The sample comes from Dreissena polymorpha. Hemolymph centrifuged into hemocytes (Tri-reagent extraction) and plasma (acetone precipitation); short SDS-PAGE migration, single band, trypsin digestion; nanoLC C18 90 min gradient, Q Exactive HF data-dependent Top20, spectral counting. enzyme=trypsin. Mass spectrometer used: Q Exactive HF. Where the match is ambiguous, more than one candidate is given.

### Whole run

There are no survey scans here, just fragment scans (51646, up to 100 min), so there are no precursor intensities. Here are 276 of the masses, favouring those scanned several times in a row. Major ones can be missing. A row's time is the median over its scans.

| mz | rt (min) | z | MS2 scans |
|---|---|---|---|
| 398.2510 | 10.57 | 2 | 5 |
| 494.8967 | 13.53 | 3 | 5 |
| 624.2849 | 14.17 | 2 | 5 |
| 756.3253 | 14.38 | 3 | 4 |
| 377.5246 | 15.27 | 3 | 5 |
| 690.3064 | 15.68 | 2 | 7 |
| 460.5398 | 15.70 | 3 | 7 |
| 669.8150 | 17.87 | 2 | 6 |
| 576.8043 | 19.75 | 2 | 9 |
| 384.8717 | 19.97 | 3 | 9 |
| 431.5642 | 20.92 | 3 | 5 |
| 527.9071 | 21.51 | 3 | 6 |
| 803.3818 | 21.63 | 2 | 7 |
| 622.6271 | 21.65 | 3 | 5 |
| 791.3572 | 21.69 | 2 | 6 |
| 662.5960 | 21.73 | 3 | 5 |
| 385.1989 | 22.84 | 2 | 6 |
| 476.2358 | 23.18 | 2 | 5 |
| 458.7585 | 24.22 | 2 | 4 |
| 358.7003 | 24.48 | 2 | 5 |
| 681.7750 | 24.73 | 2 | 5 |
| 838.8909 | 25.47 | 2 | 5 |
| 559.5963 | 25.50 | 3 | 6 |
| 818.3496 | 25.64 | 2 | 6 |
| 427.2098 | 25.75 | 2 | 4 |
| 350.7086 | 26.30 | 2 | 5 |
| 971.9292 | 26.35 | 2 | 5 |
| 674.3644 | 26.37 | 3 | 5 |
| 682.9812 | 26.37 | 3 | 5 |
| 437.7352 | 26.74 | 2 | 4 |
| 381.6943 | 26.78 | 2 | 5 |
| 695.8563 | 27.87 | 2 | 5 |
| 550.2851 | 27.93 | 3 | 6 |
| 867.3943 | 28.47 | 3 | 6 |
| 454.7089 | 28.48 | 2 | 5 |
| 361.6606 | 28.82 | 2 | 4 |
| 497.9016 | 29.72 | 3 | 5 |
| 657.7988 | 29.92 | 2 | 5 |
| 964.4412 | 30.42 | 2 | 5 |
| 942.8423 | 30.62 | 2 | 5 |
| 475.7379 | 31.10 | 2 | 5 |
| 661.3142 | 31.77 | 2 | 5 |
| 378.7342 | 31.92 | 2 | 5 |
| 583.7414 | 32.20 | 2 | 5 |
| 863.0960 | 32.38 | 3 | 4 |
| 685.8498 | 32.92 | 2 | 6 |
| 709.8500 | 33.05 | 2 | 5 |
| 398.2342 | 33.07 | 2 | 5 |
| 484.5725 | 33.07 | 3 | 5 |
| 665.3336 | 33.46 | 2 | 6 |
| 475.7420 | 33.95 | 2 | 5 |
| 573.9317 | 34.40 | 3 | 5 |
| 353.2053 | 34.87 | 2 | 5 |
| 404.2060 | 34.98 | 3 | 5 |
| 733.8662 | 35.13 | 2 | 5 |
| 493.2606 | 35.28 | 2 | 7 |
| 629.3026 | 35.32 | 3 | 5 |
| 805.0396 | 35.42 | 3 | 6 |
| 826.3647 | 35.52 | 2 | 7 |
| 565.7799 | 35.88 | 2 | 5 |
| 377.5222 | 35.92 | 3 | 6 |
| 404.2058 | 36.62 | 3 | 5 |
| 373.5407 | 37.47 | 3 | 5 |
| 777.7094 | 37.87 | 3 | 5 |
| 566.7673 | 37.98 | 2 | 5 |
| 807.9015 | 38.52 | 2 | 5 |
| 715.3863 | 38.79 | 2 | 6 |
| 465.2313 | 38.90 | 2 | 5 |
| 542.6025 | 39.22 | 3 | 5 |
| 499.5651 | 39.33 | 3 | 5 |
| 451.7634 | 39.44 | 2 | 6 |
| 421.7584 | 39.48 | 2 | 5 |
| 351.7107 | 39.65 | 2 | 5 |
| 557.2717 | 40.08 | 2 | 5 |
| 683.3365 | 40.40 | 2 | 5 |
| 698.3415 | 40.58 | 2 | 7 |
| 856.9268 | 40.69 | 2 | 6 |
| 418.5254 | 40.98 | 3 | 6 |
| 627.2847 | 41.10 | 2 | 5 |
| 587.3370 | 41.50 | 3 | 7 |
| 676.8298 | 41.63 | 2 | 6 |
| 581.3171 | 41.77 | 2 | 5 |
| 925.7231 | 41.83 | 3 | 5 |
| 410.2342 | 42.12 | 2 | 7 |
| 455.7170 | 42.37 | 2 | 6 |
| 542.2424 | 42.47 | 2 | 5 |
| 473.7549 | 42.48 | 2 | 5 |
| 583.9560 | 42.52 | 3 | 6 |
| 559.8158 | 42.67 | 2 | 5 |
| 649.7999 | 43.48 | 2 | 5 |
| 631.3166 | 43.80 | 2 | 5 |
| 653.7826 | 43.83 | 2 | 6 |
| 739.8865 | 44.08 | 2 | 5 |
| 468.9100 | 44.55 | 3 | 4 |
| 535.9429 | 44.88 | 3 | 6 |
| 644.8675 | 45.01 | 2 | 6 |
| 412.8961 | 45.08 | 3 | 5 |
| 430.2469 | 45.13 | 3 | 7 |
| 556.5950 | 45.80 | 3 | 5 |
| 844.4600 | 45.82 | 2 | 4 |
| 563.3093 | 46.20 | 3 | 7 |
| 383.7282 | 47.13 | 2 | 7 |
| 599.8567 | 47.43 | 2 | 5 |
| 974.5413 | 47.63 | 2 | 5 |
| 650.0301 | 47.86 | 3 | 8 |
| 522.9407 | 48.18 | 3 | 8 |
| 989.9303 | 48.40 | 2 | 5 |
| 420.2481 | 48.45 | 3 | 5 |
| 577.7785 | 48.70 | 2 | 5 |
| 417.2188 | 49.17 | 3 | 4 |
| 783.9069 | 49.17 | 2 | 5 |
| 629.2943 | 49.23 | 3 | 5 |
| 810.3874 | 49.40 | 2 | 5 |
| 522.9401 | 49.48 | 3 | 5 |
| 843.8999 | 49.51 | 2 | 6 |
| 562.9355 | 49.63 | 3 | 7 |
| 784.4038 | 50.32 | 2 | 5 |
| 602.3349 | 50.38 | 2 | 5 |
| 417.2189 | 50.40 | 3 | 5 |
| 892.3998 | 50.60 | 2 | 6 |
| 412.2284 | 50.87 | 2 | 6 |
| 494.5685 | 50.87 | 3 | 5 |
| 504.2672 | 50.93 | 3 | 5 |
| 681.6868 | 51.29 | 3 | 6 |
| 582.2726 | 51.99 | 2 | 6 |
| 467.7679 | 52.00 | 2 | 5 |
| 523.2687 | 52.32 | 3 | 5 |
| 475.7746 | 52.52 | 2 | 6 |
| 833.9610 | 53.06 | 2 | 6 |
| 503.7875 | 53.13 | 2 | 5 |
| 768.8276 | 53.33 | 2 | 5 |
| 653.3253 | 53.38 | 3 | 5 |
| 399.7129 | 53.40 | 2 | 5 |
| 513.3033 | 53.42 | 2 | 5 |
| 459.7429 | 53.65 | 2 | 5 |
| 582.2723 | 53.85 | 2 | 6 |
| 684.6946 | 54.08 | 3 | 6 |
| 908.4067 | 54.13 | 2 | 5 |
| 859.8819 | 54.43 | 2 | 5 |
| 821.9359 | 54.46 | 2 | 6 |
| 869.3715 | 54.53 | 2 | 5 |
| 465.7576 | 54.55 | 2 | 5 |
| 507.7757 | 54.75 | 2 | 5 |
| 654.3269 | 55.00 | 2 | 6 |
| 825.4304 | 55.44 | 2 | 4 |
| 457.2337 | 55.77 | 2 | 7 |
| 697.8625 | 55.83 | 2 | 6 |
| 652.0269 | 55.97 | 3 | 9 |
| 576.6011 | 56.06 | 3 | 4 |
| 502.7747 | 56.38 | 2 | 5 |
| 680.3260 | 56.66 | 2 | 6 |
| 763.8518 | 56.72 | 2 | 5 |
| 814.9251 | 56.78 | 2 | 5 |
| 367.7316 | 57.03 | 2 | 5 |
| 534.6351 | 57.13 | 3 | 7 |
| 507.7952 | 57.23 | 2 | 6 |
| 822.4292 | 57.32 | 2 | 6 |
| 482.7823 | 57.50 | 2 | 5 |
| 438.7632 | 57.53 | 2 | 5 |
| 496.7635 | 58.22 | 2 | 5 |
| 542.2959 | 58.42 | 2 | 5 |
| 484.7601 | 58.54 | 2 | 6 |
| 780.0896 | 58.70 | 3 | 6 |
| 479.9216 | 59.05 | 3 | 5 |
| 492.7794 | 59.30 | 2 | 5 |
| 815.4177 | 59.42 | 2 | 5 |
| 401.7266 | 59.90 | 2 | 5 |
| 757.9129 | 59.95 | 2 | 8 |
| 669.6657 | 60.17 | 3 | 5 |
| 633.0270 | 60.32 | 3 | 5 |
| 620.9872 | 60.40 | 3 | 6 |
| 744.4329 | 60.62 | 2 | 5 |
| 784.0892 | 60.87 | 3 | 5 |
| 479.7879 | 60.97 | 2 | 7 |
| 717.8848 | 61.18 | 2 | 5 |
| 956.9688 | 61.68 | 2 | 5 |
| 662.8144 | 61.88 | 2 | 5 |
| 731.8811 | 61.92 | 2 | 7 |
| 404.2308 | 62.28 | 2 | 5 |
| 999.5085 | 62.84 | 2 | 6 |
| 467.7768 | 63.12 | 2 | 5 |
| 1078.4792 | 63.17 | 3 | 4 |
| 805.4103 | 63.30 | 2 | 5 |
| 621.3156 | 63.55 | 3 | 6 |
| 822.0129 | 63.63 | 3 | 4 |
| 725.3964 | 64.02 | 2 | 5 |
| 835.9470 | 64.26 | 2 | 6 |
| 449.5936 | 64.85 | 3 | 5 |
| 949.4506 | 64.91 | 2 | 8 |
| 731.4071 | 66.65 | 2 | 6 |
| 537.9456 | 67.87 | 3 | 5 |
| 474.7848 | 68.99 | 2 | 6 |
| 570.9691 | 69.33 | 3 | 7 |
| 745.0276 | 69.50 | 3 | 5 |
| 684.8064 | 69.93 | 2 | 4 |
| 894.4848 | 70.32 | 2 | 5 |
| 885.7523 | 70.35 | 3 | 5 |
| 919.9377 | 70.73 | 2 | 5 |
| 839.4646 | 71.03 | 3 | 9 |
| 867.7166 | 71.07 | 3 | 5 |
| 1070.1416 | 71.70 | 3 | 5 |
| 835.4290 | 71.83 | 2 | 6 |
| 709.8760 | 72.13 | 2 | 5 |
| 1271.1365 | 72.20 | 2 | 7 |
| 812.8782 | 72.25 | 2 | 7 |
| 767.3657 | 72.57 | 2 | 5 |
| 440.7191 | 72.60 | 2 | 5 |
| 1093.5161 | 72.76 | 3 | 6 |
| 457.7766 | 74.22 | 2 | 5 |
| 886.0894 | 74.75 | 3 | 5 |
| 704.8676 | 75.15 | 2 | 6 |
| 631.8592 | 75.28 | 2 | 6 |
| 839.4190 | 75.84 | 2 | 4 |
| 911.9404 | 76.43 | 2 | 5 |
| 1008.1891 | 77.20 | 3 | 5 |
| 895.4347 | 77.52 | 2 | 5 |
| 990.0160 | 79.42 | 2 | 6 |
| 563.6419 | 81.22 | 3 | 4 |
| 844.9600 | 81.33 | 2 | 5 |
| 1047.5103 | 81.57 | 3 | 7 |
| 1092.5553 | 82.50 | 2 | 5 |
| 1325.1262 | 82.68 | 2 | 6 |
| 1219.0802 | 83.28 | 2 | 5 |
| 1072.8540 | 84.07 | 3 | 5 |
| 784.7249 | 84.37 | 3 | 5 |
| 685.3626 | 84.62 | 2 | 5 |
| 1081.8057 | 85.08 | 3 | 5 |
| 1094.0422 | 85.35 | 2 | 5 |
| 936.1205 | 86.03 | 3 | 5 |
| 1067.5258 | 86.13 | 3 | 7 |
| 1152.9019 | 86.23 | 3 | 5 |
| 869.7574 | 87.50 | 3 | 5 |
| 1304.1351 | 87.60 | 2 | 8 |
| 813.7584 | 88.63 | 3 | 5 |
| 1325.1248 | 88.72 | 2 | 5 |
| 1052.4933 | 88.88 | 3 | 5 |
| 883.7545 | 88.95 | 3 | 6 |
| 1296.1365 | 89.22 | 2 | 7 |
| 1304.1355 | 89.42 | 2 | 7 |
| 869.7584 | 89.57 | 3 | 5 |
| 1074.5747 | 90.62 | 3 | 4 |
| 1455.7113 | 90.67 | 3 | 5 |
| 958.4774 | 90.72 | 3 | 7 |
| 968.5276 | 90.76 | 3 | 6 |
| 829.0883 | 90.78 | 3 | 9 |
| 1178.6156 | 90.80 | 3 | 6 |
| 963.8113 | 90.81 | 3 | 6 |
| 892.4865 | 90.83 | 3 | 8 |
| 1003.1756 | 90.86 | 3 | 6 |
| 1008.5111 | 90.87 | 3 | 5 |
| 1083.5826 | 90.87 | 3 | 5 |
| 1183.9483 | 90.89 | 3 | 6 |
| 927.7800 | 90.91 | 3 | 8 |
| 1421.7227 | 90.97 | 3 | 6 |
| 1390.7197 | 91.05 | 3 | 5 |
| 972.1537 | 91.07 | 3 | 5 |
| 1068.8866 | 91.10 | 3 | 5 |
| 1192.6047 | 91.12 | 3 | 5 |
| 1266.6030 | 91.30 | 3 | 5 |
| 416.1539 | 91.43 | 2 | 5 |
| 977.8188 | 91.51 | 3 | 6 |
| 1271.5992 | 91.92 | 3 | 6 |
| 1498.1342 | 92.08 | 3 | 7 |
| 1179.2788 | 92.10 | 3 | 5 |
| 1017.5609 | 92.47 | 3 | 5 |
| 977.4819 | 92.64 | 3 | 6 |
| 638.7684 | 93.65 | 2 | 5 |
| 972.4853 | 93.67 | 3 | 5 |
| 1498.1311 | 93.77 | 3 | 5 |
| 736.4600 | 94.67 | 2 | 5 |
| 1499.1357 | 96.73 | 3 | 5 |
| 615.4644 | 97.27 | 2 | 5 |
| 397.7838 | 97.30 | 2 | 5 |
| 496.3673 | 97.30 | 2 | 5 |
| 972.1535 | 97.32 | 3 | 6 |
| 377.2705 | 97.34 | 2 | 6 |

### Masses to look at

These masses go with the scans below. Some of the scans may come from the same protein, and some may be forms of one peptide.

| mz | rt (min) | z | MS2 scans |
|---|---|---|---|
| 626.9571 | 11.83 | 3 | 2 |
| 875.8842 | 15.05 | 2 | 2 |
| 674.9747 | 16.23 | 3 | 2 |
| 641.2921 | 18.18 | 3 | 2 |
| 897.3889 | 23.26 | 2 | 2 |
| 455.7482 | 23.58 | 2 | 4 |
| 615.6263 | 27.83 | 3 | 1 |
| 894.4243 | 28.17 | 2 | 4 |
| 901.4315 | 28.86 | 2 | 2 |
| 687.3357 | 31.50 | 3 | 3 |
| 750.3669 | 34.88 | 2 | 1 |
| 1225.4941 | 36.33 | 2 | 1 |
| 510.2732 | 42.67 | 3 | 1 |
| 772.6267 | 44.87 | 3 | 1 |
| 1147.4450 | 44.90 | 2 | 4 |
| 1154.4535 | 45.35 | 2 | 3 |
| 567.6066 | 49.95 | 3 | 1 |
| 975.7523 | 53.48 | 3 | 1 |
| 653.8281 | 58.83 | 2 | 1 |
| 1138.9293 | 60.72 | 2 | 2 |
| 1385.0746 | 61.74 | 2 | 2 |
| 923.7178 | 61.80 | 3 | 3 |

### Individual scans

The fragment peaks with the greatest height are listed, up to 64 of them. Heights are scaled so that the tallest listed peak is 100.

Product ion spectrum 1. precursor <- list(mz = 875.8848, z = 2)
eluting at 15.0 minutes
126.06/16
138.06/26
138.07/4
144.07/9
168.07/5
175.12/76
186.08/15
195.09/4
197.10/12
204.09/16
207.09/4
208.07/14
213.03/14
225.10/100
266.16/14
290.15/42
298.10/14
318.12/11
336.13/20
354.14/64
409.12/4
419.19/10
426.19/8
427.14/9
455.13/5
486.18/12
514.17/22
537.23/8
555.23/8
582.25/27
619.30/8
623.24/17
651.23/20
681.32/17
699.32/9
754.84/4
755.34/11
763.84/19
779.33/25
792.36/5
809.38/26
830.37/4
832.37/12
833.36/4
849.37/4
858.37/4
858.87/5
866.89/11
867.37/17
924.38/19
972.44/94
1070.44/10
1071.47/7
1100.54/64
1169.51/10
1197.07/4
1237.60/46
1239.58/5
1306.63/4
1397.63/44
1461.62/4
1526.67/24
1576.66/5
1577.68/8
Annotated peaks:
175.12  y1
290.15  y2
419.19  y3
582.25  y4
681.32  y5
809.38  y6
972.44  y7
1100.54  y8
1237.60  y9
619.30  y9^2
1397.63  y10
699.32  y10^2
1526.67  y11
763.84  y11^2
832.37  y12^2
225.10  b2
354.14  b3
514.17  b4
651.23  b5
779.33  b6
1070.44  b8
1169.51  b9
1461.62  b11
1576.66  b12
792.36  y6-NH3
754.84  y11-H2O^2
207.09  b2-H2O
336.13  b3-H2O
924.38  b7-H2O
197.10  a2
486.18  a4
623.24  a5
866.89  precursor-H2O^2
867.37  precursor-NH3^2
266.16  int HK
298.10  int C(cam)H
426.19  int C(cam)HK
427.14  int HEC(cam)
Suggested sequence: SHEC(cam)HKYQVYEDR, 0.99
Protein: Platelet-derived growth factor (PDGF) family profile domain-containing protein (DPMN_116218, A0A9D4QTC7)

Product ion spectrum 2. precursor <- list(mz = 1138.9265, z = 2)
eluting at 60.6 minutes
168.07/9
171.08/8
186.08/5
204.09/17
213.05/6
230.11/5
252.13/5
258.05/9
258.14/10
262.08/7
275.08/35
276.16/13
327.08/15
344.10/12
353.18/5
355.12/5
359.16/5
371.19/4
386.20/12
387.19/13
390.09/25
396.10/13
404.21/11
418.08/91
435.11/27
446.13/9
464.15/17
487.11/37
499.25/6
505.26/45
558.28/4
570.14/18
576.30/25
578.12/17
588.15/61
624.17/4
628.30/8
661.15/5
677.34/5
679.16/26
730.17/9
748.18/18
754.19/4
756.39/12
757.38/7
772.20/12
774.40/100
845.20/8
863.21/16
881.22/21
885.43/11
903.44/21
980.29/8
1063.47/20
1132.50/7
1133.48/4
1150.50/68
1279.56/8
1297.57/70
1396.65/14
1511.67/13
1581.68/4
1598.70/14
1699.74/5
Annotated peaks:
276.16  y2
404.21  y3
505.26  y4
576.30  y5
677.34  y6
774.40  y7
903.44  y8
1063.47  y9
1150.50  y10
1297.57  y11
1396.65  y12
1511.67  y13
1598.70  y14
1699.74  y15
258.05  b3
418.08  b4
578.12  b5
679.16  b6
881.22  b8
980.29  b9
258.14  y2-H2O
386.20  y3-H2O
387.19  y3-NH3
558.28  y5-H2O
756.39  y7-H2O
757.38  y7-NH3
885.43  y8-H2O
1132.50  y10-H2O
1133.48  y10-NH3
1279.56  y11-H2O
1581.68  y14-NH3
661.15  b6-H2O
748.18  b7-H2O
863.21  b8-H2O
390.09  a4
230.11  int TQ
262.08  int C(cam)T
275.08  int GGC(cam)
359.16  int TQE
371.19  int PTAT
435.11  int GGC(cam)C(cam)
464.15  int C(cam)TSD
499.25  int PTATQ
Suggested sequence: C(pyrocam)GGC(cam)C(cam)TSDVFSC(cam)EPTATQEK, 0.70 / anything else, 0.30
Protein: Platelet-derived growth factor (PDGF) family profile domain-containing protein (DPMN_116218, A0A9D4QTC7), if the peptide is right

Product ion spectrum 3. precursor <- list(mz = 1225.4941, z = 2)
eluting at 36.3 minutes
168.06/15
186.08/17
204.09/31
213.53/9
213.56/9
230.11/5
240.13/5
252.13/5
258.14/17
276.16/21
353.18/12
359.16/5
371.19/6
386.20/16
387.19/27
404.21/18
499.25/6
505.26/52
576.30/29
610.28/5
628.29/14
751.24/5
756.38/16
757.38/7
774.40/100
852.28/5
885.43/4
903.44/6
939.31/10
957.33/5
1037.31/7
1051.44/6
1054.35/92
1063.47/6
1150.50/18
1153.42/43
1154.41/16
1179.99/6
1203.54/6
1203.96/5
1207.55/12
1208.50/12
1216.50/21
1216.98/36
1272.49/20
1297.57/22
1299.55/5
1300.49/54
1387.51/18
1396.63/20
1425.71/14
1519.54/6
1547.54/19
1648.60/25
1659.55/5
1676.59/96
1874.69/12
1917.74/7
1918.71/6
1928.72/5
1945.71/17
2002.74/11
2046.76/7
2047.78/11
Annotated peaks:
276.16  y2
404.21  y3
505.26  y4
576.30  y5
774.40  y7
903.44  y8
1063.47  y9
1150.50  y10
1297.57  y11
1396.63  y12
751.24  b6
852.28  b7
939.31  b8
1054.35  b9
1153.42  b10
1300.49  b11
1387.51  b12
1547.54  b13
1676.59  b14
1874.69  b16
1945.71  b17
2046.76  b18
258.14  y2-H2O
386.20  y3-H2O
387.19  y3-NH3
756.38  y7-H2O
757.38  y7-NH3
885.43  y8-H2O
1037.31  b9-NH3
1659.55  b14-NH3
1928.72  b17-NH3
1272.49  a11
1648.60  a14
1917.74  a17
1216.50  precursor-H2O^2
1216.98  precursor-NH3^2
230.11  int TQ
359.16  int TQE
371.19  int PTAT
499.25  int PTATQ
628.29  int PTATQE
Suggested sequence: RC(cam)GGC(cam)C(cam)TSDVFSC(cam)EPTATQEK, 0.99
Protein: Platelet-derived growth factor (PDGF) family profile domain-containing protein (DPMN_116218, A0A9D4QTC7)

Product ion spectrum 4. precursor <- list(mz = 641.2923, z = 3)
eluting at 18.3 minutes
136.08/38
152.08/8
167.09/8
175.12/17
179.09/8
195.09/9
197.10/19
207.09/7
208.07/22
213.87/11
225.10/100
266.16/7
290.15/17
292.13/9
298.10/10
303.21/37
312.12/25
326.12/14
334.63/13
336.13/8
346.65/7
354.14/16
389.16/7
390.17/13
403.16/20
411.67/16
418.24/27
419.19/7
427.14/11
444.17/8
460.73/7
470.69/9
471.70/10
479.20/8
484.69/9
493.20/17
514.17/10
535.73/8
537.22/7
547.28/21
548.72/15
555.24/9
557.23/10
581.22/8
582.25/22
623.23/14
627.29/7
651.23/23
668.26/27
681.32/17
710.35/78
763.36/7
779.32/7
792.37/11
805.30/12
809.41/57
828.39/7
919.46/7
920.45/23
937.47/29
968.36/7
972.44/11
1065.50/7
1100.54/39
Compared with scan 1, this peptide measures about 171.10 Da heavier. Shared peaks include that scan's b2, b3, b4 and b5.
Annotated peaks:
303.21  y2
418.24  y3
547.28  y4
710.35  y5
809.41  y6
937.47  y7
1100.54  y8
225.10  b2
354.14  b3
514.17  b4
651.23  b5
326.12  b5^2
411.67  b6^2
493.20  b7^2
557.23  b8^2
919.46  y7-H2O
920.45  y7-NH3
460.73  y7-NH3^2
207.09  b2-H2O
336.13  b3-H2O
805.30  b6-NH3
403.16  b6-NH3^2
968.36  b7-NH3
484.69  b7-NH3^2
548.72  b8-NH3^2
197.10  a2
623.23  a5
292.13  int YQ
298.10  int C(cam)H
427.14  int HEC(cam)
136.08  imm. Y
Suggested sequence: SHEC(cam)HK(carb)YQVYEDRK, 0.90
Protein: Platelet-derived growth factor (PDGF) family profile domain-containing protein (DPMN_116218, A0A9D4QTC7)

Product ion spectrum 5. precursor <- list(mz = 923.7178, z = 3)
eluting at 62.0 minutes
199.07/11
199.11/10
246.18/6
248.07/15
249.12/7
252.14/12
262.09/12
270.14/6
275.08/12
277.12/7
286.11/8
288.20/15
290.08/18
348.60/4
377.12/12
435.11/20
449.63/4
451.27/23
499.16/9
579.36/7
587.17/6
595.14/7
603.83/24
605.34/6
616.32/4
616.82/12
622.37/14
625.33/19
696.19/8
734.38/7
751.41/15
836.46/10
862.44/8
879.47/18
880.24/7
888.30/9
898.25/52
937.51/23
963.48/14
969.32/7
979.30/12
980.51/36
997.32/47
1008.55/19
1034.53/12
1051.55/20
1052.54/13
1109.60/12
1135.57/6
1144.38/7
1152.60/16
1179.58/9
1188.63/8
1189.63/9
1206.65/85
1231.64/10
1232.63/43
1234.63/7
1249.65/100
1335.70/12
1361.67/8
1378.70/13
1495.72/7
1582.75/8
Annotated peaks:
288.20  y2
451.27  y3
622.37  y4
751.41  y5
879.47  y6
980.51  y7
1051.55  y8
1152.60  y9
1249.65  y10
625.33  y10^2
1378.70  y11
275.08  b3
435.11  b4
595.14  b5
696.19  b6
898.25  b8
997.32  b9
1144.38  b10
605.34  y4-NH3
734.38  y5-NH3
862.44  y6-NH3
963.48  y7-NH3
1034.53  y8-NH3
1135.57  y9-NH3
1231.64  y10-H2O
1232.63  y10-NH3
616.32  y10-H2O^2
616.82  y10-NH3^2
1361.67  y11-NH3
880.24  b8-H2O
979.30  b9-H2O
969.32  a9
199.11  int PT
248.07  int SC(cam)
252.14  int PTA-H2O
262.09  int C(cam)T
270.14  int PTA
290.08  int C(cam)E
Suggested sequence: C(cam)GGC(cam)C(cam)TSDVFSC(cam)EPTATQEK(carb)YLR, 0.90
Protein: Platelet-derived growth factor (PDGF) family profile domain-containing protein (DPMN_116218, A0A9D4QTC7)

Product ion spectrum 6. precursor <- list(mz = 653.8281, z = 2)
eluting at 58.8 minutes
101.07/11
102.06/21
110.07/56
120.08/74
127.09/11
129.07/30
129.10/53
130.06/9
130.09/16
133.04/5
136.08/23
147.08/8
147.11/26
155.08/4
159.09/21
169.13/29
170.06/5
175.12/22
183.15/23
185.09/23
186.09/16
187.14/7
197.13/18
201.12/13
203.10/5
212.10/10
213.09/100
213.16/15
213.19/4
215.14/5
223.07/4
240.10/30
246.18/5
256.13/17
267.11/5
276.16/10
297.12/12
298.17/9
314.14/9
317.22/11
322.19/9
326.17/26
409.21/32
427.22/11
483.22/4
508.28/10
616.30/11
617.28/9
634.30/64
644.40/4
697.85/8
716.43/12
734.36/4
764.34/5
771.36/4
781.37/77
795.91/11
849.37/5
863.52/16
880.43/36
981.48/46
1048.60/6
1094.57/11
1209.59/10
Annotated peaks:
175.12  y1
276.16  y2
634.30  y5
781.37  y6
880.43  y7
981.48  y8
1094.57  y9
1209.59  y10
213.09  b2
326.17  b3
427.22  b4
764.34  y6-NH3
409.21  b4-H2O
508.28  b5-H2O
185.09  a2
298.17  a3
187.14  int IT-CO
197.13  int IT-H2O
201.12  int TV
215.14  int IT
120.08  imm. F
133.04  imm. C(cam)
Suggested sequence: PDITVFPTC(cam)TR, 0.99
Protein: Platelet-derived growth factor (PDGF) family profile domain-containing protein (DPMN_116218, A0A9D4QTC7)

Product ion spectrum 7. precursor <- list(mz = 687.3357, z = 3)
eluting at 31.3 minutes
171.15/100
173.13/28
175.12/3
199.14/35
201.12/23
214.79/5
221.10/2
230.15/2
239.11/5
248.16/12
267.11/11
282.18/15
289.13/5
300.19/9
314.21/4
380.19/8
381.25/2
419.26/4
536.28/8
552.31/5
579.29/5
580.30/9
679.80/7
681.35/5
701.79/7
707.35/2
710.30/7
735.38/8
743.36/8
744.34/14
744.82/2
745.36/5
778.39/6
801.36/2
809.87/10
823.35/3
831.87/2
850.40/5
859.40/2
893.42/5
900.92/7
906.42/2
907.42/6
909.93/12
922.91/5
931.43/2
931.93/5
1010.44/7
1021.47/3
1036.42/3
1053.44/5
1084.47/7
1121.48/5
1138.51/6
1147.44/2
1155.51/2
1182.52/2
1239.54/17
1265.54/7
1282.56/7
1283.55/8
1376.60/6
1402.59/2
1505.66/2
Annotated peaks:
248.16  y2
419.26  y3
579.29  y4
707.35  y5
778.39  y6
893.42  y7
1053.44  y8
1282.56  y10
710.30  y11^2
931.43  y15^2
199.14  b2
300.19  b3
230.15  y2-H2O
1036.42  y8-NH3
1265.54  y10-NH3
1402.59  y11-NH3
701.79  y11-NH3^2
922.91  y15-NH3^2
282.18  b3-H2O
381.25  b4-H2O
171.15  a2
173.13  int VT-CO
201.12  int VT
221.10  int HT-H2O
239.11  int HT
267.11  int EH
314.21  int TVI
380.19  int IEH
931.93  y15^2 M+1
1283.55  y10 M+1
Suggested sequence: VVTVIEHTQC(cam)DAQC(cam)K(carb)TK, 0.90
Protein: Platelet-derived growth factor (PDGF) family profile domain-containing protein (DPMN_116218, A0A9D4QTC7)

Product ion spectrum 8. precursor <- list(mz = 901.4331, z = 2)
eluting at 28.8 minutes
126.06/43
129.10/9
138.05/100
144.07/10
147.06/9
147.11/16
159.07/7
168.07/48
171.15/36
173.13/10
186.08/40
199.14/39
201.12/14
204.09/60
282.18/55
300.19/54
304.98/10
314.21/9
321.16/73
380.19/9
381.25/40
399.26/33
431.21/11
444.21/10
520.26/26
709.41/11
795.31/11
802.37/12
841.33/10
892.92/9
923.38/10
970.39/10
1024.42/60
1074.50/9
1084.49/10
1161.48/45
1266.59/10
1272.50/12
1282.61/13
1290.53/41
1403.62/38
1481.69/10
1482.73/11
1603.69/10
Relative to scan 7, the neutral mass is about 258.13 Da lighter. Shared peaks include scan 7's b2 and b3. Moved by the same mass, divided by the ion's charge: scan 7's y4 to 321.16 (y2 here), y6 to 520.26 (y4 here), y8 to 795.31 (y6 here), y10 to 1024.42 (y8 here), y15^2 to 802.37 (y13^2 here).
Annotated peaks:
147.11  y1
321.16  y2
520.26  y4
795.31  y6
923.38  y7
1024.42  y8
1161.48  y9
1290.53  y10
1403.62  y11
1603.69  y13
802.37  y13^2
199.14  b2
300.19  b3
399.26  b4
1282.61  b11
1481.69  b13
129.10  y1-H2O
431.21  y3-H2O
1272.50  y10-H2O
282.18  b3-H2O
381.25  b4-H2O
171.15  a2
892.92  precursor-NH3^2
173.13  int VT-CO
201.12  int VT
314.21  int TVI
380.19  int IEH
Suggested sequence: VVTVIEHTQC(cam)DAQC(pam)K, 0.90
Protein: Platelet-derived growth factor (PDGF) family profile domain-containing protein (DPMN_116218, A0A9D4QTC7)

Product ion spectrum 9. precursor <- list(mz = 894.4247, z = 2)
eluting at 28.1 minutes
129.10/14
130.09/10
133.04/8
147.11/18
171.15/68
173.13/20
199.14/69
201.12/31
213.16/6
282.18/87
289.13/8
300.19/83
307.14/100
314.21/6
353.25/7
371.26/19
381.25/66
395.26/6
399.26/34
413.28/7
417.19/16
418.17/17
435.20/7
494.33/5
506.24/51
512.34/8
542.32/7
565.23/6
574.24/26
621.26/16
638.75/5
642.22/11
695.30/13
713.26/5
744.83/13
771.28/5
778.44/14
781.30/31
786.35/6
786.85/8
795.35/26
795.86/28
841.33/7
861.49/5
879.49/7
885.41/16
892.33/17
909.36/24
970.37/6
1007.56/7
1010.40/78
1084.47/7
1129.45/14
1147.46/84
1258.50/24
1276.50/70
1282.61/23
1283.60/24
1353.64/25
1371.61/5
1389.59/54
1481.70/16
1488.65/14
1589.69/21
Compared with scan 8, this peptide measures about 14.02 Da lighter. The peaks in common include scan 8's b2, b3, b4, b11, b13 and y1. Moved by the same mass: that scan's y2 to 307.14, y4 to 506.24, y6 to 781.30, y7 to 909.36, y8 to 1010.40.
Annotated peaks:
147.11  y1
307.14  y2
435.20  y3
506.24  y4
621.26  y5
781.30  y6
909.36  y7
1010.40  y8
1147.46  y9
574.24  y9^2
1276.50  y10
638.75  y10^2
1389.59  y11
695.30  y11^2
1488.65  y12
744.83  y12^2
1589.69  y13
795.35  y13^2
199.14  b2
300.19  b3
399.26  b4
512.34  b5
778.44  b7
879.49  b8
1007.56  b9
1282.61  b11
1353.64  b12
1481.70  b13
129.10  y1-H2O
130.09  y1-NH3
289.13  y2-H2O
417.19  y3-H2O
418.17  y3-NH3
892.33  y7-NH3
1129.45  y9-H2O
565.23  y9-H2O^2
1258.50  y10-H2O
786.35  y13-H2O^2
786.85  y13-NH3^2
282.18  b3-H2O
381.25  b4-H2O
494.33  b5-H2O
861.49  b8-H2O
171.15  a2
371.26  a4
885.41  precursor-H2O^2
173.13  int VT-CO
201.12  int VT
213.16  int VI
314.21  int TVI
413.28  int VTVI
133.04  imm. C(cam)
795.86  y13^2 M+1
Suggested sequence: VVTVIEHTQC(cam)DAQC(cam)K, 0.99
Protein: Platelet-derived growth factor (PDGF) family profile domain-containing protein (DPMN_116218, A0A9D4QTC7)

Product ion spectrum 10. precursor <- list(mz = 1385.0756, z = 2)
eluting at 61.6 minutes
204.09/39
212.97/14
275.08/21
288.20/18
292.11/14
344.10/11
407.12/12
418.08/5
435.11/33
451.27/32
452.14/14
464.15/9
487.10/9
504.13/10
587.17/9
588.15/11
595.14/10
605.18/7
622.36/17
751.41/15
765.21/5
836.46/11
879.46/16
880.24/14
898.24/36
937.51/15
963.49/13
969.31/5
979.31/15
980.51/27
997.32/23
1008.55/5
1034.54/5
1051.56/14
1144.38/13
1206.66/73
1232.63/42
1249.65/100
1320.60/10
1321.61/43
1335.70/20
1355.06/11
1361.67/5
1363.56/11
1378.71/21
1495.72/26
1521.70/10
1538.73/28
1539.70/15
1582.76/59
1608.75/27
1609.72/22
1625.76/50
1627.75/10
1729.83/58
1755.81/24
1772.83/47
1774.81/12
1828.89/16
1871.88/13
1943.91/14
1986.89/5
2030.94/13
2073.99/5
The same neutral mass as scan 5, in a different charge state and at about the same time. Shared peaks include scan 5's y3, y4, y5, y6, y7, y8, y10 and y11.
Annotated peaks:
288.20  y2
451.27  y3
622.36  y4
751.41  y5
879.46  y6
980.51  y7
1051.56  y8
1249.65  y10
1378.71  y11
1538.73  y12
1625.76  y13
1772.83  y14
1871.88  y15
1986.89  y16
2073.99  y17
275.08  b3
435.11  b4
595.14  b5
898.24  b8
997.32  b9
1144.38  b10
963.49  y7-NH3
1034.54  y8-NH3
1232.63  y10-NH3
1361.67  y11-NH3
1521.70  y12-NH3
1608.75  y13-NH3
1755.81  y14-NH3
765.21  b7-H2O
880.24  b8-H2O
979.31  b9-H2O
407.12  a4
464.15  int C(cam)TSD
Suggested sequence: C(cam)GGC(cam)C(cam)TSDVFSC(cam)EPTATQEK(carb)YLR, 0.90
Protein: Platelet-derived growth factor (PDGF) family profile domain-containing protein (DPMN_116218, A0A9D4QTC7)

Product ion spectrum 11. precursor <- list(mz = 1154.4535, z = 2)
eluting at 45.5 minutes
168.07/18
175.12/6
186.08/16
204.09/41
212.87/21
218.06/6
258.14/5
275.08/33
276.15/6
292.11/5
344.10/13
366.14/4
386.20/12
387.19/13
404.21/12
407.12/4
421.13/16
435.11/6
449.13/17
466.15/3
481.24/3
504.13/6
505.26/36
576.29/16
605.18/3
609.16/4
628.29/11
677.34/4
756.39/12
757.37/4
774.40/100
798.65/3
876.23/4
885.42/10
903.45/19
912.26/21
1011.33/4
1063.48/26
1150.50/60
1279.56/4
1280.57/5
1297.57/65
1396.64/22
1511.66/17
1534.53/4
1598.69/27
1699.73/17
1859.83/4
Compared with scan 3, the neutral mass is about 142.08 Da lighter. Shared peaks include that scan's y4, y5, y7, y8, y9, y10, y11 and y12. Moved by the same mass: scan 3's b6 to 609.16 (b5 here), b9 to 912.26 (b8 here), b10 to 1011.33 (b9 here), b14 to 1534.53 (b13 here).
Annotated peaks:
276.15  y2
404.21  y3
505.26  y4
576.29  y5
677.34  y6
774.40  y7
903.45  y8
1063.48  y9
1150.50  y10
1297.57  y11
1396.64  y12
1511.66  y13
1598.69  y14
1699.73  y15
218.06  b2
275.08  b3
449.13  b4
609.16  b5
912.26  b8
1011.33  b9
1534.53  b13
258.14  y2-H2O
386.20  y3-H2O
387.19  y3-NH3
756.39  y7-H2O
757.37  y7-NH3
885.42  y8-H2O
1279.56  y11-H2O
1280.57  y11-NH3
421.13  a4
628.29  int PTATQE
Suggested sequence: C(cam)GGC(pam)C(cam)TSDVFSC(cam)EPTATQEK, 0.90
Protein: Platelet-derived growth factor (PDGF) family profile domain-containing protein (DPMN_116218, A0A9D4QTC7)

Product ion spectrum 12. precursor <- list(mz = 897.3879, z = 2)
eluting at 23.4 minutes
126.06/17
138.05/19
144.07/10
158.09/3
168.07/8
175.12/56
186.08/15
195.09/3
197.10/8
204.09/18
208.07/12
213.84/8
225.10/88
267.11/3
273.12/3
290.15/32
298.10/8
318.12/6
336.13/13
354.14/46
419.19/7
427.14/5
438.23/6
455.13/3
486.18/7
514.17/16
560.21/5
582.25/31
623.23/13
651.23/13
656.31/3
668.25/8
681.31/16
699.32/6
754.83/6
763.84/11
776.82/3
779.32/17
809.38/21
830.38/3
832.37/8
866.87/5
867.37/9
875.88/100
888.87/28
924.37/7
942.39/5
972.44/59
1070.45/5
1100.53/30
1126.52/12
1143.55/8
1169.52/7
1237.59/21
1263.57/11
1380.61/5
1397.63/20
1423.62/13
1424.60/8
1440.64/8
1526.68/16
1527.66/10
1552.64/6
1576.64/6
Compared with scan 1, this peptide measures about 43.01 Da heavier. Shared peaks include scan 1's b5, y1, y2, y3, y4, y5, y6 and y7. Shifted by that mass: scan 1's y8 to 1143.55, y10 to 1440.64.
Annotated peaks:
175.12  y1
290.15  y2
419.19  y3
582.25  y4
681.31  y5
809.38  y6
972.44  y7
1143.55  y8
1440.64  y10
225.10  b2
354.14  b3
514.17  b4
651.23  b5
158.09  y1-NH3
273.12  y2-NH3
1126.52  y8-NH3
1263.57  y9-NH3
1423.62  y10-NH3
1552.64  y11-NH3
776.82  y11-NH3^2
336.13  b3-H2O
197.10  a2
486.18  a4
623.23  a5
888.87  precursor-NH3^2
267.11  int HE
298.10  int C(cam)H
427.14  int HEC(cam)
Suggested sequence: SHEC(cam)HK(carb)YQVYEDR, 0.85 / anything else, 0.15
Protein: Platelet-derived growth factor (PDGF) family profile domain-containing protein (DPMN_116218, A0A9D4QTC7)

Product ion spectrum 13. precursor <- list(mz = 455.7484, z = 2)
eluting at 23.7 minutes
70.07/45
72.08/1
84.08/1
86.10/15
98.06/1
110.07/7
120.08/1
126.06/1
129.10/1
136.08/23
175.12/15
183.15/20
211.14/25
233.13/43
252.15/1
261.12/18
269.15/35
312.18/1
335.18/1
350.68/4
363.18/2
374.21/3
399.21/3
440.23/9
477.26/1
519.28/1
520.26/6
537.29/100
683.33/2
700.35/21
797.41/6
Annotated peaks:
175.12  y1
312.18  y2
440.23  y4
537.29  y5
269.15  y5^2
700.35  y6
350.68  y6^2
797.41  y7
399.21  y7^2
211.14  b2
374.21  b3
520.26  y5-NH3
683.33  y6-NH3
183.15  a2
233.13  int PY-CO
261.12  int PY
363.18  int PGAH
70.07  imm. P
86.10  imm. L/I
110.07  imm. H
136.08  imm. Y
Suggested sequence: LPYPGAHR, 0.99
Protein: Platelet-derived growth factor (PDGF) family profile domain-containing protein (DPMN_116218, A0A9D4QTC7)

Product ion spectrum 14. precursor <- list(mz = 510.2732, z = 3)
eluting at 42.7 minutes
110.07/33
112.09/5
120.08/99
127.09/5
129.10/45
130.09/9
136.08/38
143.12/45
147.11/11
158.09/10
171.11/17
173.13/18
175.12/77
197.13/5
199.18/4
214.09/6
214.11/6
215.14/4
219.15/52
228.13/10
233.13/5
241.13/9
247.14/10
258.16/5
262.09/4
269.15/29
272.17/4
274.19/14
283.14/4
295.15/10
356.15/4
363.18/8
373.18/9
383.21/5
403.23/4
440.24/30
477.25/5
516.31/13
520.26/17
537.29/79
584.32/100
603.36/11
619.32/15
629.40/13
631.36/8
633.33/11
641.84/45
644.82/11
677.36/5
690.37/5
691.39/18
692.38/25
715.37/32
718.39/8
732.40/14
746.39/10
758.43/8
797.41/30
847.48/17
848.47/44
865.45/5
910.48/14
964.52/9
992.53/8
Against scan 13, this peptide measures about 618.32 Da heavier. The peaks in common include scan 13's y1, y4, y5, y5^2 and y7. Moved by the same mass: that scan's b3 to 992.53 (b8 here).
Annotated peaks:
175.12  y1
383.21  y3
440.24  y4
537.29  y5
269.15  y5^2
797.41  y7
910.48  y8
584.32  y10^2
641.84  y11^2
715.37  y12^2
247.14  b2
619.32  b5
732.40  b6
992.53  b8
158.09  y1-NH3
295.15  y2-NH3
520.26  y5-NH3
219.15  a2
964.52  a8
258.16  int TR
363.18  int PGAH
373.18  int DTR
110.07  imm. H
112.09  imm. R-NH3
120.08  imm. F
136.08  imm. Y
Suggested sequence: VFDTRLPYPGAHR, 0.99
Protein: Platelet-derived growth factor (PDGF) family profile domain-containing protein (DPMN_116218, A0A9D4QTC7)

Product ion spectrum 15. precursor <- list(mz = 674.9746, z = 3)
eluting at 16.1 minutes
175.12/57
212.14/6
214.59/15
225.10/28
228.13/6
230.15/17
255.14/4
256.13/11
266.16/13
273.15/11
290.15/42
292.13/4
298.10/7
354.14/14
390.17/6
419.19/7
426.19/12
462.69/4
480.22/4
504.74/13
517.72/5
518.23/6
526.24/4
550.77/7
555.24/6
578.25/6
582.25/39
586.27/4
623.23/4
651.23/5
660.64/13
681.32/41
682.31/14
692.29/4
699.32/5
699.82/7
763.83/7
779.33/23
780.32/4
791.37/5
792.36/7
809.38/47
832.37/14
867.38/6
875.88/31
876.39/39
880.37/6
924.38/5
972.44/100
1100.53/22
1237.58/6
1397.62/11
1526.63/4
Compared with scan 12, the neutral mass is about 229.14 Da heavier. The peaks in common include scan 12's y1, y2, y3, y4, y5, y6 and y7.
Annotated peaks:
175.12  y1
290.15  y2
419.19  y3
582.25  y4
681.32  y5
809.38  y6
972.44  y7
1100.53  y8
550.77  y8^2
1237.58  y9
1397.62  y10
699.32  y10^2
763.83  y11^2
832.37  y12^2
875.88  y13^2
273.15  b2
526.24  b8^2
867.38  b13^2
791.37  y6-H2O
792.36  y6-NH3
255.14  b2-H2O
256.13  b2-NH3
480.22  b4-NH3
517.72  b8-NH3^2
225.10  int SH
228.13  int QV
266.16  int HK
292.13  int YQ
298.10  int C(cam)H
354.14  int SHE
426.19  int C(cam)HK
518.23  b8-NH3^2 M+1
699.82  y10^2 M+1
876.39  y13^2 M+1
Suggested sequence: TK(carb)SHEC(cam)HKYQVYEDR, 0.70 / (carb)-TKSHEC(cam)HKYQVYEDR, 0.15
Protein: Platelet-derived growth factor (PDGF) family profile domain-containing protein (DPMN_116218, A0A9D4QTC7)

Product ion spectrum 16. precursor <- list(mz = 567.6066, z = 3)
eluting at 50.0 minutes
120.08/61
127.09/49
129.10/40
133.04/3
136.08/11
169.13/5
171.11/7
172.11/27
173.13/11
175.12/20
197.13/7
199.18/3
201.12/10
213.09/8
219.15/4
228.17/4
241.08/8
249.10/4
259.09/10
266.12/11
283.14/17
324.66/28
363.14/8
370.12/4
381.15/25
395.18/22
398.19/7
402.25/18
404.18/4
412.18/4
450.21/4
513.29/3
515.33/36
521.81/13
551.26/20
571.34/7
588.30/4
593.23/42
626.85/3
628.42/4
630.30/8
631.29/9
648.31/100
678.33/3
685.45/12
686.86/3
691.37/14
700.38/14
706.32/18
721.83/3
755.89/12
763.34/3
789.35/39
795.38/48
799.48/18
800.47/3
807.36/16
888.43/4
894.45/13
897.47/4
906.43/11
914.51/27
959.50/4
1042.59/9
Annotated peaks:
450.21  y3
551.26  y4
648.31  y5
324.66  y5^2
795.38  y6
398.19  y6^2
894.45  y7
266.12  b2
381.15  b3
593.23  b5
706.32  b6
807.36  b7
404.18  b7^2
906.43  b8
172.11  y1-NH3
630.30  y5-H2O
631.29  y5-NH3
249.10  b2-NH3
363.14  b3-H2O
789.35  b7-H2O
395.18  b7-H2O^2
888.43  b8-H2O
173.13  int TV-CO
201.12  int TV
213.09  int DP
120.08  imm. F
133.04  imm. C(cam)
Suggested sequence: HQDPDITVFPTC(cam)TR(me), 0.70 / anything else, 0.30
Protein: Platelet-derived growth factor (PDGF) family profile domain-containing protein (DPMN_116218, A0A9D4QTC7), if the peptide is right

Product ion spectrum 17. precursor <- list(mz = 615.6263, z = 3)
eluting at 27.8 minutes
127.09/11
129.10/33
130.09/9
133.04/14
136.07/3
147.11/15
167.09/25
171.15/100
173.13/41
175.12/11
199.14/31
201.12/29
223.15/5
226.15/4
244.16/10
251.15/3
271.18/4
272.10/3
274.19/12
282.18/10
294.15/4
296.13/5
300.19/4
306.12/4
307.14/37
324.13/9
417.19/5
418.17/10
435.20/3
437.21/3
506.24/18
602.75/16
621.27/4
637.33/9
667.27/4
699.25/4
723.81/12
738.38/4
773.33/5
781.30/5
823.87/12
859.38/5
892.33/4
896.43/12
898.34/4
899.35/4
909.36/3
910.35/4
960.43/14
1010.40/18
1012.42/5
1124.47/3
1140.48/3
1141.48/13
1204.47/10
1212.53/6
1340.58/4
Relative to scan 9, this peptide measures about 57.02 Da heavier. The peaks in common include that scan's y1, y2, y3, y4, y5, y6, y7 and y8. Shifted by that mass, divided by the ion's charge: scan 9's y9 to 1204.47, y9^2 to 602.75, y10^2 to 667.27, y11^2 to 723.81, y12^2 to 773.33.
Annotated peaks:
147.11  y1
307.14  y2
435.20  y3
506.24  y4
621.27  y5
781.30  y6
909.36  y7
1010.40  y8
1204.47  y9
602.75  y9^2
667.27  y10^2
723.81  y11^2
773.33  y12^2
823.87  y13^2
199.14  b2
300.19  b3
129.10  y1-H2O
130.09  y1-NH3
417.19  y3-H2O
418.17  y3-NH3
892.33  y7-NH3
282.18  b3-H2O
171.15  a2
173.13  int VT-CO
201.12  int VT
296.13  int H(cam)T
324.13  int EH(cam)
437.21  int IEH(cam)
133.04  imm. C(cam)
910.35  y7 M+1
Suggested sequence: VVTVIEH(cam)TQC(cam)DAQC(cam)K, 0.90
Protein: Platelet-derived growth factor (PDGF) family profile domain-containing protein (DPMN_116218, A0A9D4QTC7)

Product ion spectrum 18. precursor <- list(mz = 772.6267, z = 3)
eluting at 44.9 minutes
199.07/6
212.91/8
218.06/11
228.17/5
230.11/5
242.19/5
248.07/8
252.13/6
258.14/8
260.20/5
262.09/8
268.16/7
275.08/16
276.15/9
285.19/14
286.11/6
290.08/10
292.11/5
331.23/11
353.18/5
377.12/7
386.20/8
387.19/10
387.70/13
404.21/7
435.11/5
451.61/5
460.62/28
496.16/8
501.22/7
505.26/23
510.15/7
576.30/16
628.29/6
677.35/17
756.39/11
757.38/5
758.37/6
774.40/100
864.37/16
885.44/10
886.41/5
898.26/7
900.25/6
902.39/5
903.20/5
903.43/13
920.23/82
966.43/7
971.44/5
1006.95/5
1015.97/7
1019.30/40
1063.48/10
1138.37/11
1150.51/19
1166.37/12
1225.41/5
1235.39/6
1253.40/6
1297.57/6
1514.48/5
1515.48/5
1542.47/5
Compared with scan 11, the neutral mass is about 7.97 Da heavier. Recurring here: scan 11's y4, y5, y6, y7, y8, y9, y10 and y11. Shifted by that mass: scan 11's b8 to 920.23, b9 to 1019.30, b13 to 1542.47.
Annotated peaks:
276.15  y2
404.21  y3
505.26  y4
576.30  y5
677.35  y6
774.40  y7
387.70  y7^2
903.43  y8
1063.48  y9
1150.51  y10
1297.57  y11
218.06  b2
275.08  b3
435.11  b4
920.23  b8
1019.30  b9
1166.37  b10
1253.40  b11
1542.47  b13
258.14  y2-H2O
386.20  y3-H2O
387.19  y3-NH3
756.39  y7-H2O
757.38  y7-NH3
885.44  y8-H2O
886.41  y8-NH3
1235.39  b11-H2O
1138.37  a10
1514.48  a13
230.11  int TQ
248.07  int SC(cam)
262.09  int C(cam)T
290.08  int C(cam)E
377.12  int SC(cam)E
628.29  int PTATQE
1515.48  a13 M+1
Suggested sequence: C(cam)GGC(cam)C(cam)TSDVFSC(cam)EPTATQEK, carrying a sodium ion in place of a proton (+21.982 Da) at an undetermined site, 0.90
Protein: Platelet-derived growth factor (PDGF) family profile domain-containing protein (DPMN_116218, A0A9D4QTC7)

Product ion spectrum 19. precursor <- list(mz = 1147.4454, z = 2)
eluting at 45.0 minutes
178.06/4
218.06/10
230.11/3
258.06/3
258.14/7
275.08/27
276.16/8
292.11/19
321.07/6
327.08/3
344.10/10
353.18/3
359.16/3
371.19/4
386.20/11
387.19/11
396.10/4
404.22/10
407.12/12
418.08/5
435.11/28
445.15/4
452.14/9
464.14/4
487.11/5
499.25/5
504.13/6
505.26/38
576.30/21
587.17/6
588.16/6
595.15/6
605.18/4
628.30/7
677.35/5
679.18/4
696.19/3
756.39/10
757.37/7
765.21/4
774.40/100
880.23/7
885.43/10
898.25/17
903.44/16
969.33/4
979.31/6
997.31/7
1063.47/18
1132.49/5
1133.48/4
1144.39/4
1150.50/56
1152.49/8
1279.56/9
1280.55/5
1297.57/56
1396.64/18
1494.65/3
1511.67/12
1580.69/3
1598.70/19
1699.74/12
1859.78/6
Compared with scan 11, the neutral mass is about 14.02 Da lighter. The peaks in common include that scan's y8, y9, y10, y11, y12, y13, y14 and y15. Moved by the same mass: scan 11's b4 to 435.11, b5 to 595.15, b8 to 898.25, b9 to 997.31.
Annotated peaks:
276.16  y2
404.22  y3
505.26  y4
576.30  y5
677.35  y6
774.40  y7
903.44  y8
1063.47  y9
1150.50  y10
1297.57  y11
1396.64  y12
1511.67  y13
1598.70  y14
1699.74  y15
1859.78  y16
218.06  b2
275.08  b3
435.11  b4
595.15  b5
696.19  b6
898.25  b8
997.31  b9
1144.39  b10
258.14  y2-H2O
386.20  y3-H2O
387.19  y3-NH3
756.39  y7-H2O
757.37  y7-NH3
885.43  y8-H2O
1132.49  y10-H2O
1133.48  y10-NH3
1279.56  y11-H2O
1280.55  y11-NH3
1494.65  y13-NH3
1580.69  y14-H2O
765.21  b7-H2O
880.23  b8-H2O
979.31  b9-H2O
407.12  a4
969.33  a9
230.11  int TQ
321.07  int C(cam)C(cam)
359.16  int TQE
371.19  int PTAT
464.14  int C(cam)TSD
499.25  int PTATQ
Suggested sequence: C(cam)GGC(cam)C(cam)TSDVFSC(cam)EPTATQEK, 0.98
Protein: Platelet-derived growth factor (PDGF) family profile domain-containing protein (DPMN_116218, A0A9D4QTC7)

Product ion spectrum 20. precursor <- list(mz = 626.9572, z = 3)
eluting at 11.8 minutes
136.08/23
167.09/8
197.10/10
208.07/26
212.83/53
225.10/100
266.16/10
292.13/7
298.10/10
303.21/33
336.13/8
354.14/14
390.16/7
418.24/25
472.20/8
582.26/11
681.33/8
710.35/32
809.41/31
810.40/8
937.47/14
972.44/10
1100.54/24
Compared with scan 4, the neutral mass is about 43.01 Da lighter. The peaks in common include scan 4's b2, b3, y2, y3, y5, y6, y7 and y8. Shifted by that mass, divided by the ion's charge: that scan's b6^2 to 390.16.
Annotated peaks:
303.21  y2
418.24  y3
710.35  y5
809.41  y6
937.47  y7
1100.54  y8
225.10  b2
354.14  b3
390.16  b6^2
336.13  b3-H2O
197.10  a2
266.16  int HK
292.13  int YQ
298.10  int C(cam)H
136.08  imm. Y
Suggested sequence: SHEC(cam)HKYQVYEDRK, 0.99
Protein: Platelet-derived growth factor (PDGF) family profile domain-containing protein (DPMN_116218, A0A9D4QTC7)

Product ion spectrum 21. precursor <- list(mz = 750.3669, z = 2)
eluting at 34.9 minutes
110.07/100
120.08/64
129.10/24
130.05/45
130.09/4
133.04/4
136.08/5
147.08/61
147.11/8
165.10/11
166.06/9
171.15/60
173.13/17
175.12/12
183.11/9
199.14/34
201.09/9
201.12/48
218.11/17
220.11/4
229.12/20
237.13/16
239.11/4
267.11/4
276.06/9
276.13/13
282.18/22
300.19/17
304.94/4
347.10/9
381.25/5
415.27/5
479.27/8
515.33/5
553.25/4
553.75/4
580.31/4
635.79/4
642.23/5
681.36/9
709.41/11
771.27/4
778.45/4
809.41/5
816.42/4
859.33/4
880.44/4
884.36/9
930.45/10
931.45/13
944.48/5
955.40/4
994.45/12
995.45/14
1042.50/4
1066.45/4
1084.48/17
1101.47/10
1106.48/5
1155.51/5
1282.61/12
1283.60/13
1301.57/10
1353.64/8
Compared with scan 9, the neutral mass is about 288.12 Da lighter. The peaks in common include that scan's b2, b3, b7, b11 and b12. Shifted by that mass: that scan's y9 to 859.33 (y7 here), y11 to 1101.47 (y9 here), y13 to 1301.57 (y11 here).
Annotated peaks:
147.08  y1
218.11  y2
859.33  y7
1101.47  y9
1301.57  y11
199.14  b2
300.19  b3
778.45  b7
1282.61  b11
1353.64  b12
130.05  y1-NH3
201.09  y2-NH3
282.18  b3-H2O
381.25  b4-H2O
171.15  a2
173.13  int VT-CO
183.11  int VT-H2O
201.12  int VT
239.11  int HT
267.11  int EH
276.06  int C(cam)D
347.10  int C(cam)DA
479.27  int VIEH
110.07  imm. H
133.04  imm. C(cam)
Suggested sequence: VVTVIEHTQC(cam)DAQ, 0.90
Protein: Platelet-derived growth factor (PDGF) family profile domain-containing protein (DPMN_116218, A0A9D4QTC7)

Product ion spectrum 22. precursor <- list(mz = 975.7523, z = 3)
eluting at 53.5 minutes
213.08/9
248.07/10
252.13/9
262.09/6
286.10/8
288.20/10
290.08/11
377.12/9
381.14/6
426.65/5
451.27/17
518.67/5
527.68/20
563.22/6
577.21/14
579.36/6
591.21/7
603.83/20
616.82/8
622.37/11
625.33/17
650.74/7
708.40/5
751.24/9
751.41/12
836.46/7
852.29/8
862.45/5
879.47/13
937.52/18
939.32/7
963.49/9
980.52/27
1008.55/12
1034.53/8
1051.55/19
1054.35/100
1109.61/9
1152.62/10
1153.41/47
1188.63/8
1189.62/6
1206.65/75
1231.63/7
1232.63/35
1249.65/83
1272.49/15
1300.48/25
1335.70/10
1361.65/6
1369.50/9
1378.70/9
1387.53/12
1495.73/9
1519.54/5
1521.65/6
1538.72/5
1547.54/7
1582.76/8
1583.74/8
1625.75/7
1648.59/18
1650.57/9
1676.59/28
Relative to scan 10, this peptide measures about 156.10 Da heavier. Recurring here: that scan's y5, y6, y7, y8, y10, y11, y12 and y13. Shifted by that mass: that scan's b4 to 591.21 (b5 here), b5 to 751.24 (b6 here), b8 to 1054.35 (b9 here), b9 to 1153.41 (b10 here), b10 to 1300.48 (b11 here).
Annotated peaks:
288.20  y2
451.27  y3
622.37  y4
751.41  y5
879.47  y6
980.52  y7
1051.55  y8
1249.65  y10
625.33  y10^2
1378.70  y11
1538.72  y12
1625.75  y13
591.21  b5
751.24  b6
852.29  b7
426.65  b7^2
939.32  b8
1054.35  b9
527.68  b9^2
1153.41  b10
577.21  b10^2
1300.48  b11
650.74  b11^2
1387.53  b12
1547.54  b13
1676.59  b14
862.45  y6-NH3
963.49  y7-NH3
1034.53  y8-NH3
1231.63  y10-H2O
1232.63  y10-NH3
616.82  y10-NH3^2
1361.65  y11-NH3
518.67  b9-H2O^2
1369.50  b12-H2O
563.22  a5
1272.49  a11
1648.59  a14
248.07  int SC(cam)
262.09  int C(cam)T
290.08  int C(cam)E
Suggested sequence: RC(cam)GGC(cam)C(cam)TSDVFSC(cam)EPTATQEK(carb)YLR, 0.90
Protein: Platelet-derived growth factor (PDGF) family profile domain-containing protein (DPMN_116218, A0A9D4QTC7)

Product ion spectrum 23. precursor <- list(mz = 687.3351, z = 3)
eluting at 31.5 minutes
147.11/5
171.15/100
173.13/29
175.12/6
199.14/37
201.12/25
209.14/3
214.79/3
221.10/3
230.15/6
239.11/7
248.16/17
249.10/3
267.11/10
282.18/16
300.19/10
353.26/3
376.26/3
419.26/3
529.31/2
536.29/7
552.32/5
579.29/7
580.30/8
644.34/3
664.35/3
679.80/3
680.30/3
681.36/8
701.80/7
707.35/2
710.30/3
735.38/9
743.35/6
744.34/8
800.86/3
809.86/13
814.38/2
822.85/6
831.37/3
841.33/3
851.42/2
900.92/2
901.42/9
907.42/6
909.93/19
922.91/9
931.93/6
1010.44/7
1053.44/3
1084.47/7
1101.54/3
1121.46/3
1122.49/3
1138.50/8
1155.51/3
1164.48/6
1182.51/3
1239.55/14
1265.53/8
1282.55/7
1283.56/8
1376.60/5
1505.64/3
Same neutral mass and time as scan 7, whose b3, y2, y3, y4, y5, y8, y10 and y11^2 recur. So it is probably the same peptide, though this scan can't settle it alone.
Annotated peaks: none made
Suggested sequence: unidentified

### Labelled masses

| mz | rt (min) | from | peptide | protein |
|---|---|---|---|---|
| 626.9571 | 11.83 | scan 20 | SHEC(cam)HKYQVYEDRK | Platelet-derived growth factor (PDGF) family profile domain-containing protein (A0A9D4QTC7) |
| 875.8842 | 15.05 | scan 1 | SHEC(cam)HKYQVYEDR | Platelet-derived growth factor (PDGF) family profile domain-containing protein (A0A9D4QTC7) |
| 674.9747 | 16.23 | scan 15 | TK(carb)SHEC(cam)HKYQVYEDR (site uncertain) | Platelet-derived growth factor (PDGF) family profile domain-containing protein (A0A9D4QTC7) |
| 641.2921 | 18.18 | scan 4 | SHEC(cam)HK(carb)YQVYEDRK | Platelet-derived growth factor (PDGF) family profile domain-containing protein (A0A9D4QTC7) |
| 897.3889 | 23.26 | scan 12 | SHEC(cam)HK(carb)YQVYEDR | Platelet-derived growth factor (PDGF) family profile domain-containing protein (A0A9D4QTC7) |
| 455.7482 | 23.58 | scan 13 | LPYPGAHR | Platelet-derived growth factor (PDGF) family profile domain-containing protein (A0A9D4QTC7) |
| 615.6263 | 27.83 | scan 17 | VVTVIEH(cam)TQC(cam)DAQC(cam)K | Platelet-derived growth factor (PDGF) family profile domain-containing protein (A0A9D4QTC7) |
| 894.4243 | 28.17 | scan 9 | VVTVIEHTQC(cam)DAQC(cam)K | Platelet-derived growth factor (PDGF) family profile domain-containing protein (A0A9D4QTC7) |
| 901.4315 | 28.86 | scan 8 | VVTVIEHTQC(cam)DAQC(pam)K | Platelet-derived growth factor (PDGF) family profile domain-containing protein (A0A9D4QTC7) |
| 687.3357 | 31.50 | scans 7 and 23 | VVTVIEHTQC(cam)DAQC(cam)K(carb)TK | Platelet-derived growth factor (PDGF) family profile domain-containing protein (A0A9D4QTC7) |
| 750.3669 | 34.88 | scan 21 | VVTVIEHTQC(cam)DAQ | Platelet-derived growth factor (PDGF) family profile domain-containing protein (A0A9D4QTC7) |
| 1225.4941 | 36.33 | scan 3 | RC(cam)GGC(cam)C(cam)TSDVFSC(cam)EPTATQEK | Platelet-derived growth factor (PDGF) family profile domain-containing protein (A0A9D4QTC7) |
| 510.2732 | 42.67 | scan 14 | VFDTRLPYPGAHR | Platelet-derived growth factor (PDGF) family profile domain-containing protein (A0A9D4QTC7) |
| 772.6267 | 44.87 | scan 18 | C(cam)GGC(cam)C(cam)TSDVFSC(cam)EPTATQEK, carrying a sodium ion in place of a proton (+21.982 Da) at an undetermined site | Platelet-derived growth factor (PDGF) family profile domain-containing protein (A0A9D4QTC7) |
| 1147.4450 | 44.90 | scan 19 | C(cam)GGC(cam)C(cam)TSDVFSC(cam)EPTATQEK | Platelet-derived growth factor (PDGF) family profile domain-containing protein (A0A9D4QTC7) |
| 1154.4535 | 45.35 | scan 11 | C(cam)GGC(pam)C(cam)TSDVFSC(cam)EPTATQEK | Platelet-derived growth factor (PDGF) family profile domain-containing protein (A0A9D4QTC7) |
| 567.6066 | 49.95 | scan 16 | HQDPDITVFPTC(cam)TR(me) (uncertain) | Platelet-derived growth factor (PDGF) family profile domain-containing protein (A0A9D4QTC7), if the peptide is right |
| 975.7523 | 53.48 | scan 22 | RC(cam)GGC(cam)C(cam)TSDVFSC(cam)EPTATQEK(carb)YLR | Platelet-derived growth factor (PDGF) family profile domain-containing protein (A0A9D4QTC7) |
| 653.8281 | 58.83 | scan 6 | PDITVFPTC(cam)TR | Platelet-derived growth factor (PDGF) family profile domain-containing protein (A0A9D4QTC7) |
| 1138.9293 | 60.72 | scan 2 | C(pyrocam)GGC(cam)C(cam)TSDVFSC(cam)EPTATQEK (uncertain) | Platelet-derived growth factor (PDGF) family profile domain-containing protein (A0A9D4QTC7), if the peptide is right |
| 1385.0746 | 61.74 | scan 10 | C(cam)GGC(cam)C(cam)TSDVFSC(cam)EPTATQEK(carb)YLR | Platelet-derived growth factor (PDGF) family profile domain-containing protein (A0A9D4QTC7) |
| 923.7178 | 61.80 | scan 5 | C(cam)GGC(cam)C(cam)TSDVFSC(cam)EPTATQEK(carb)YLR | Platelet-derived growth factor (PDGF) family profile domain-containing protein (A0A9D4QTC7) |

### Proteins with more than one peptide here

- Scans 1, 3, 4, 5, 6, 7, 8, 9, 10, 11, 12, 13, 14, 15, 17, 18, 19, 20, 21 and 22: 13 peptides of Platelet-derived growth factor (PDGF) family profile domain-containing protein (DPMN_116218, A0A9D4QTC7). These scans cover residues 96-106, 109-145 and 153-183 of its 363 residues. Scans 2 and 16 may belong here too.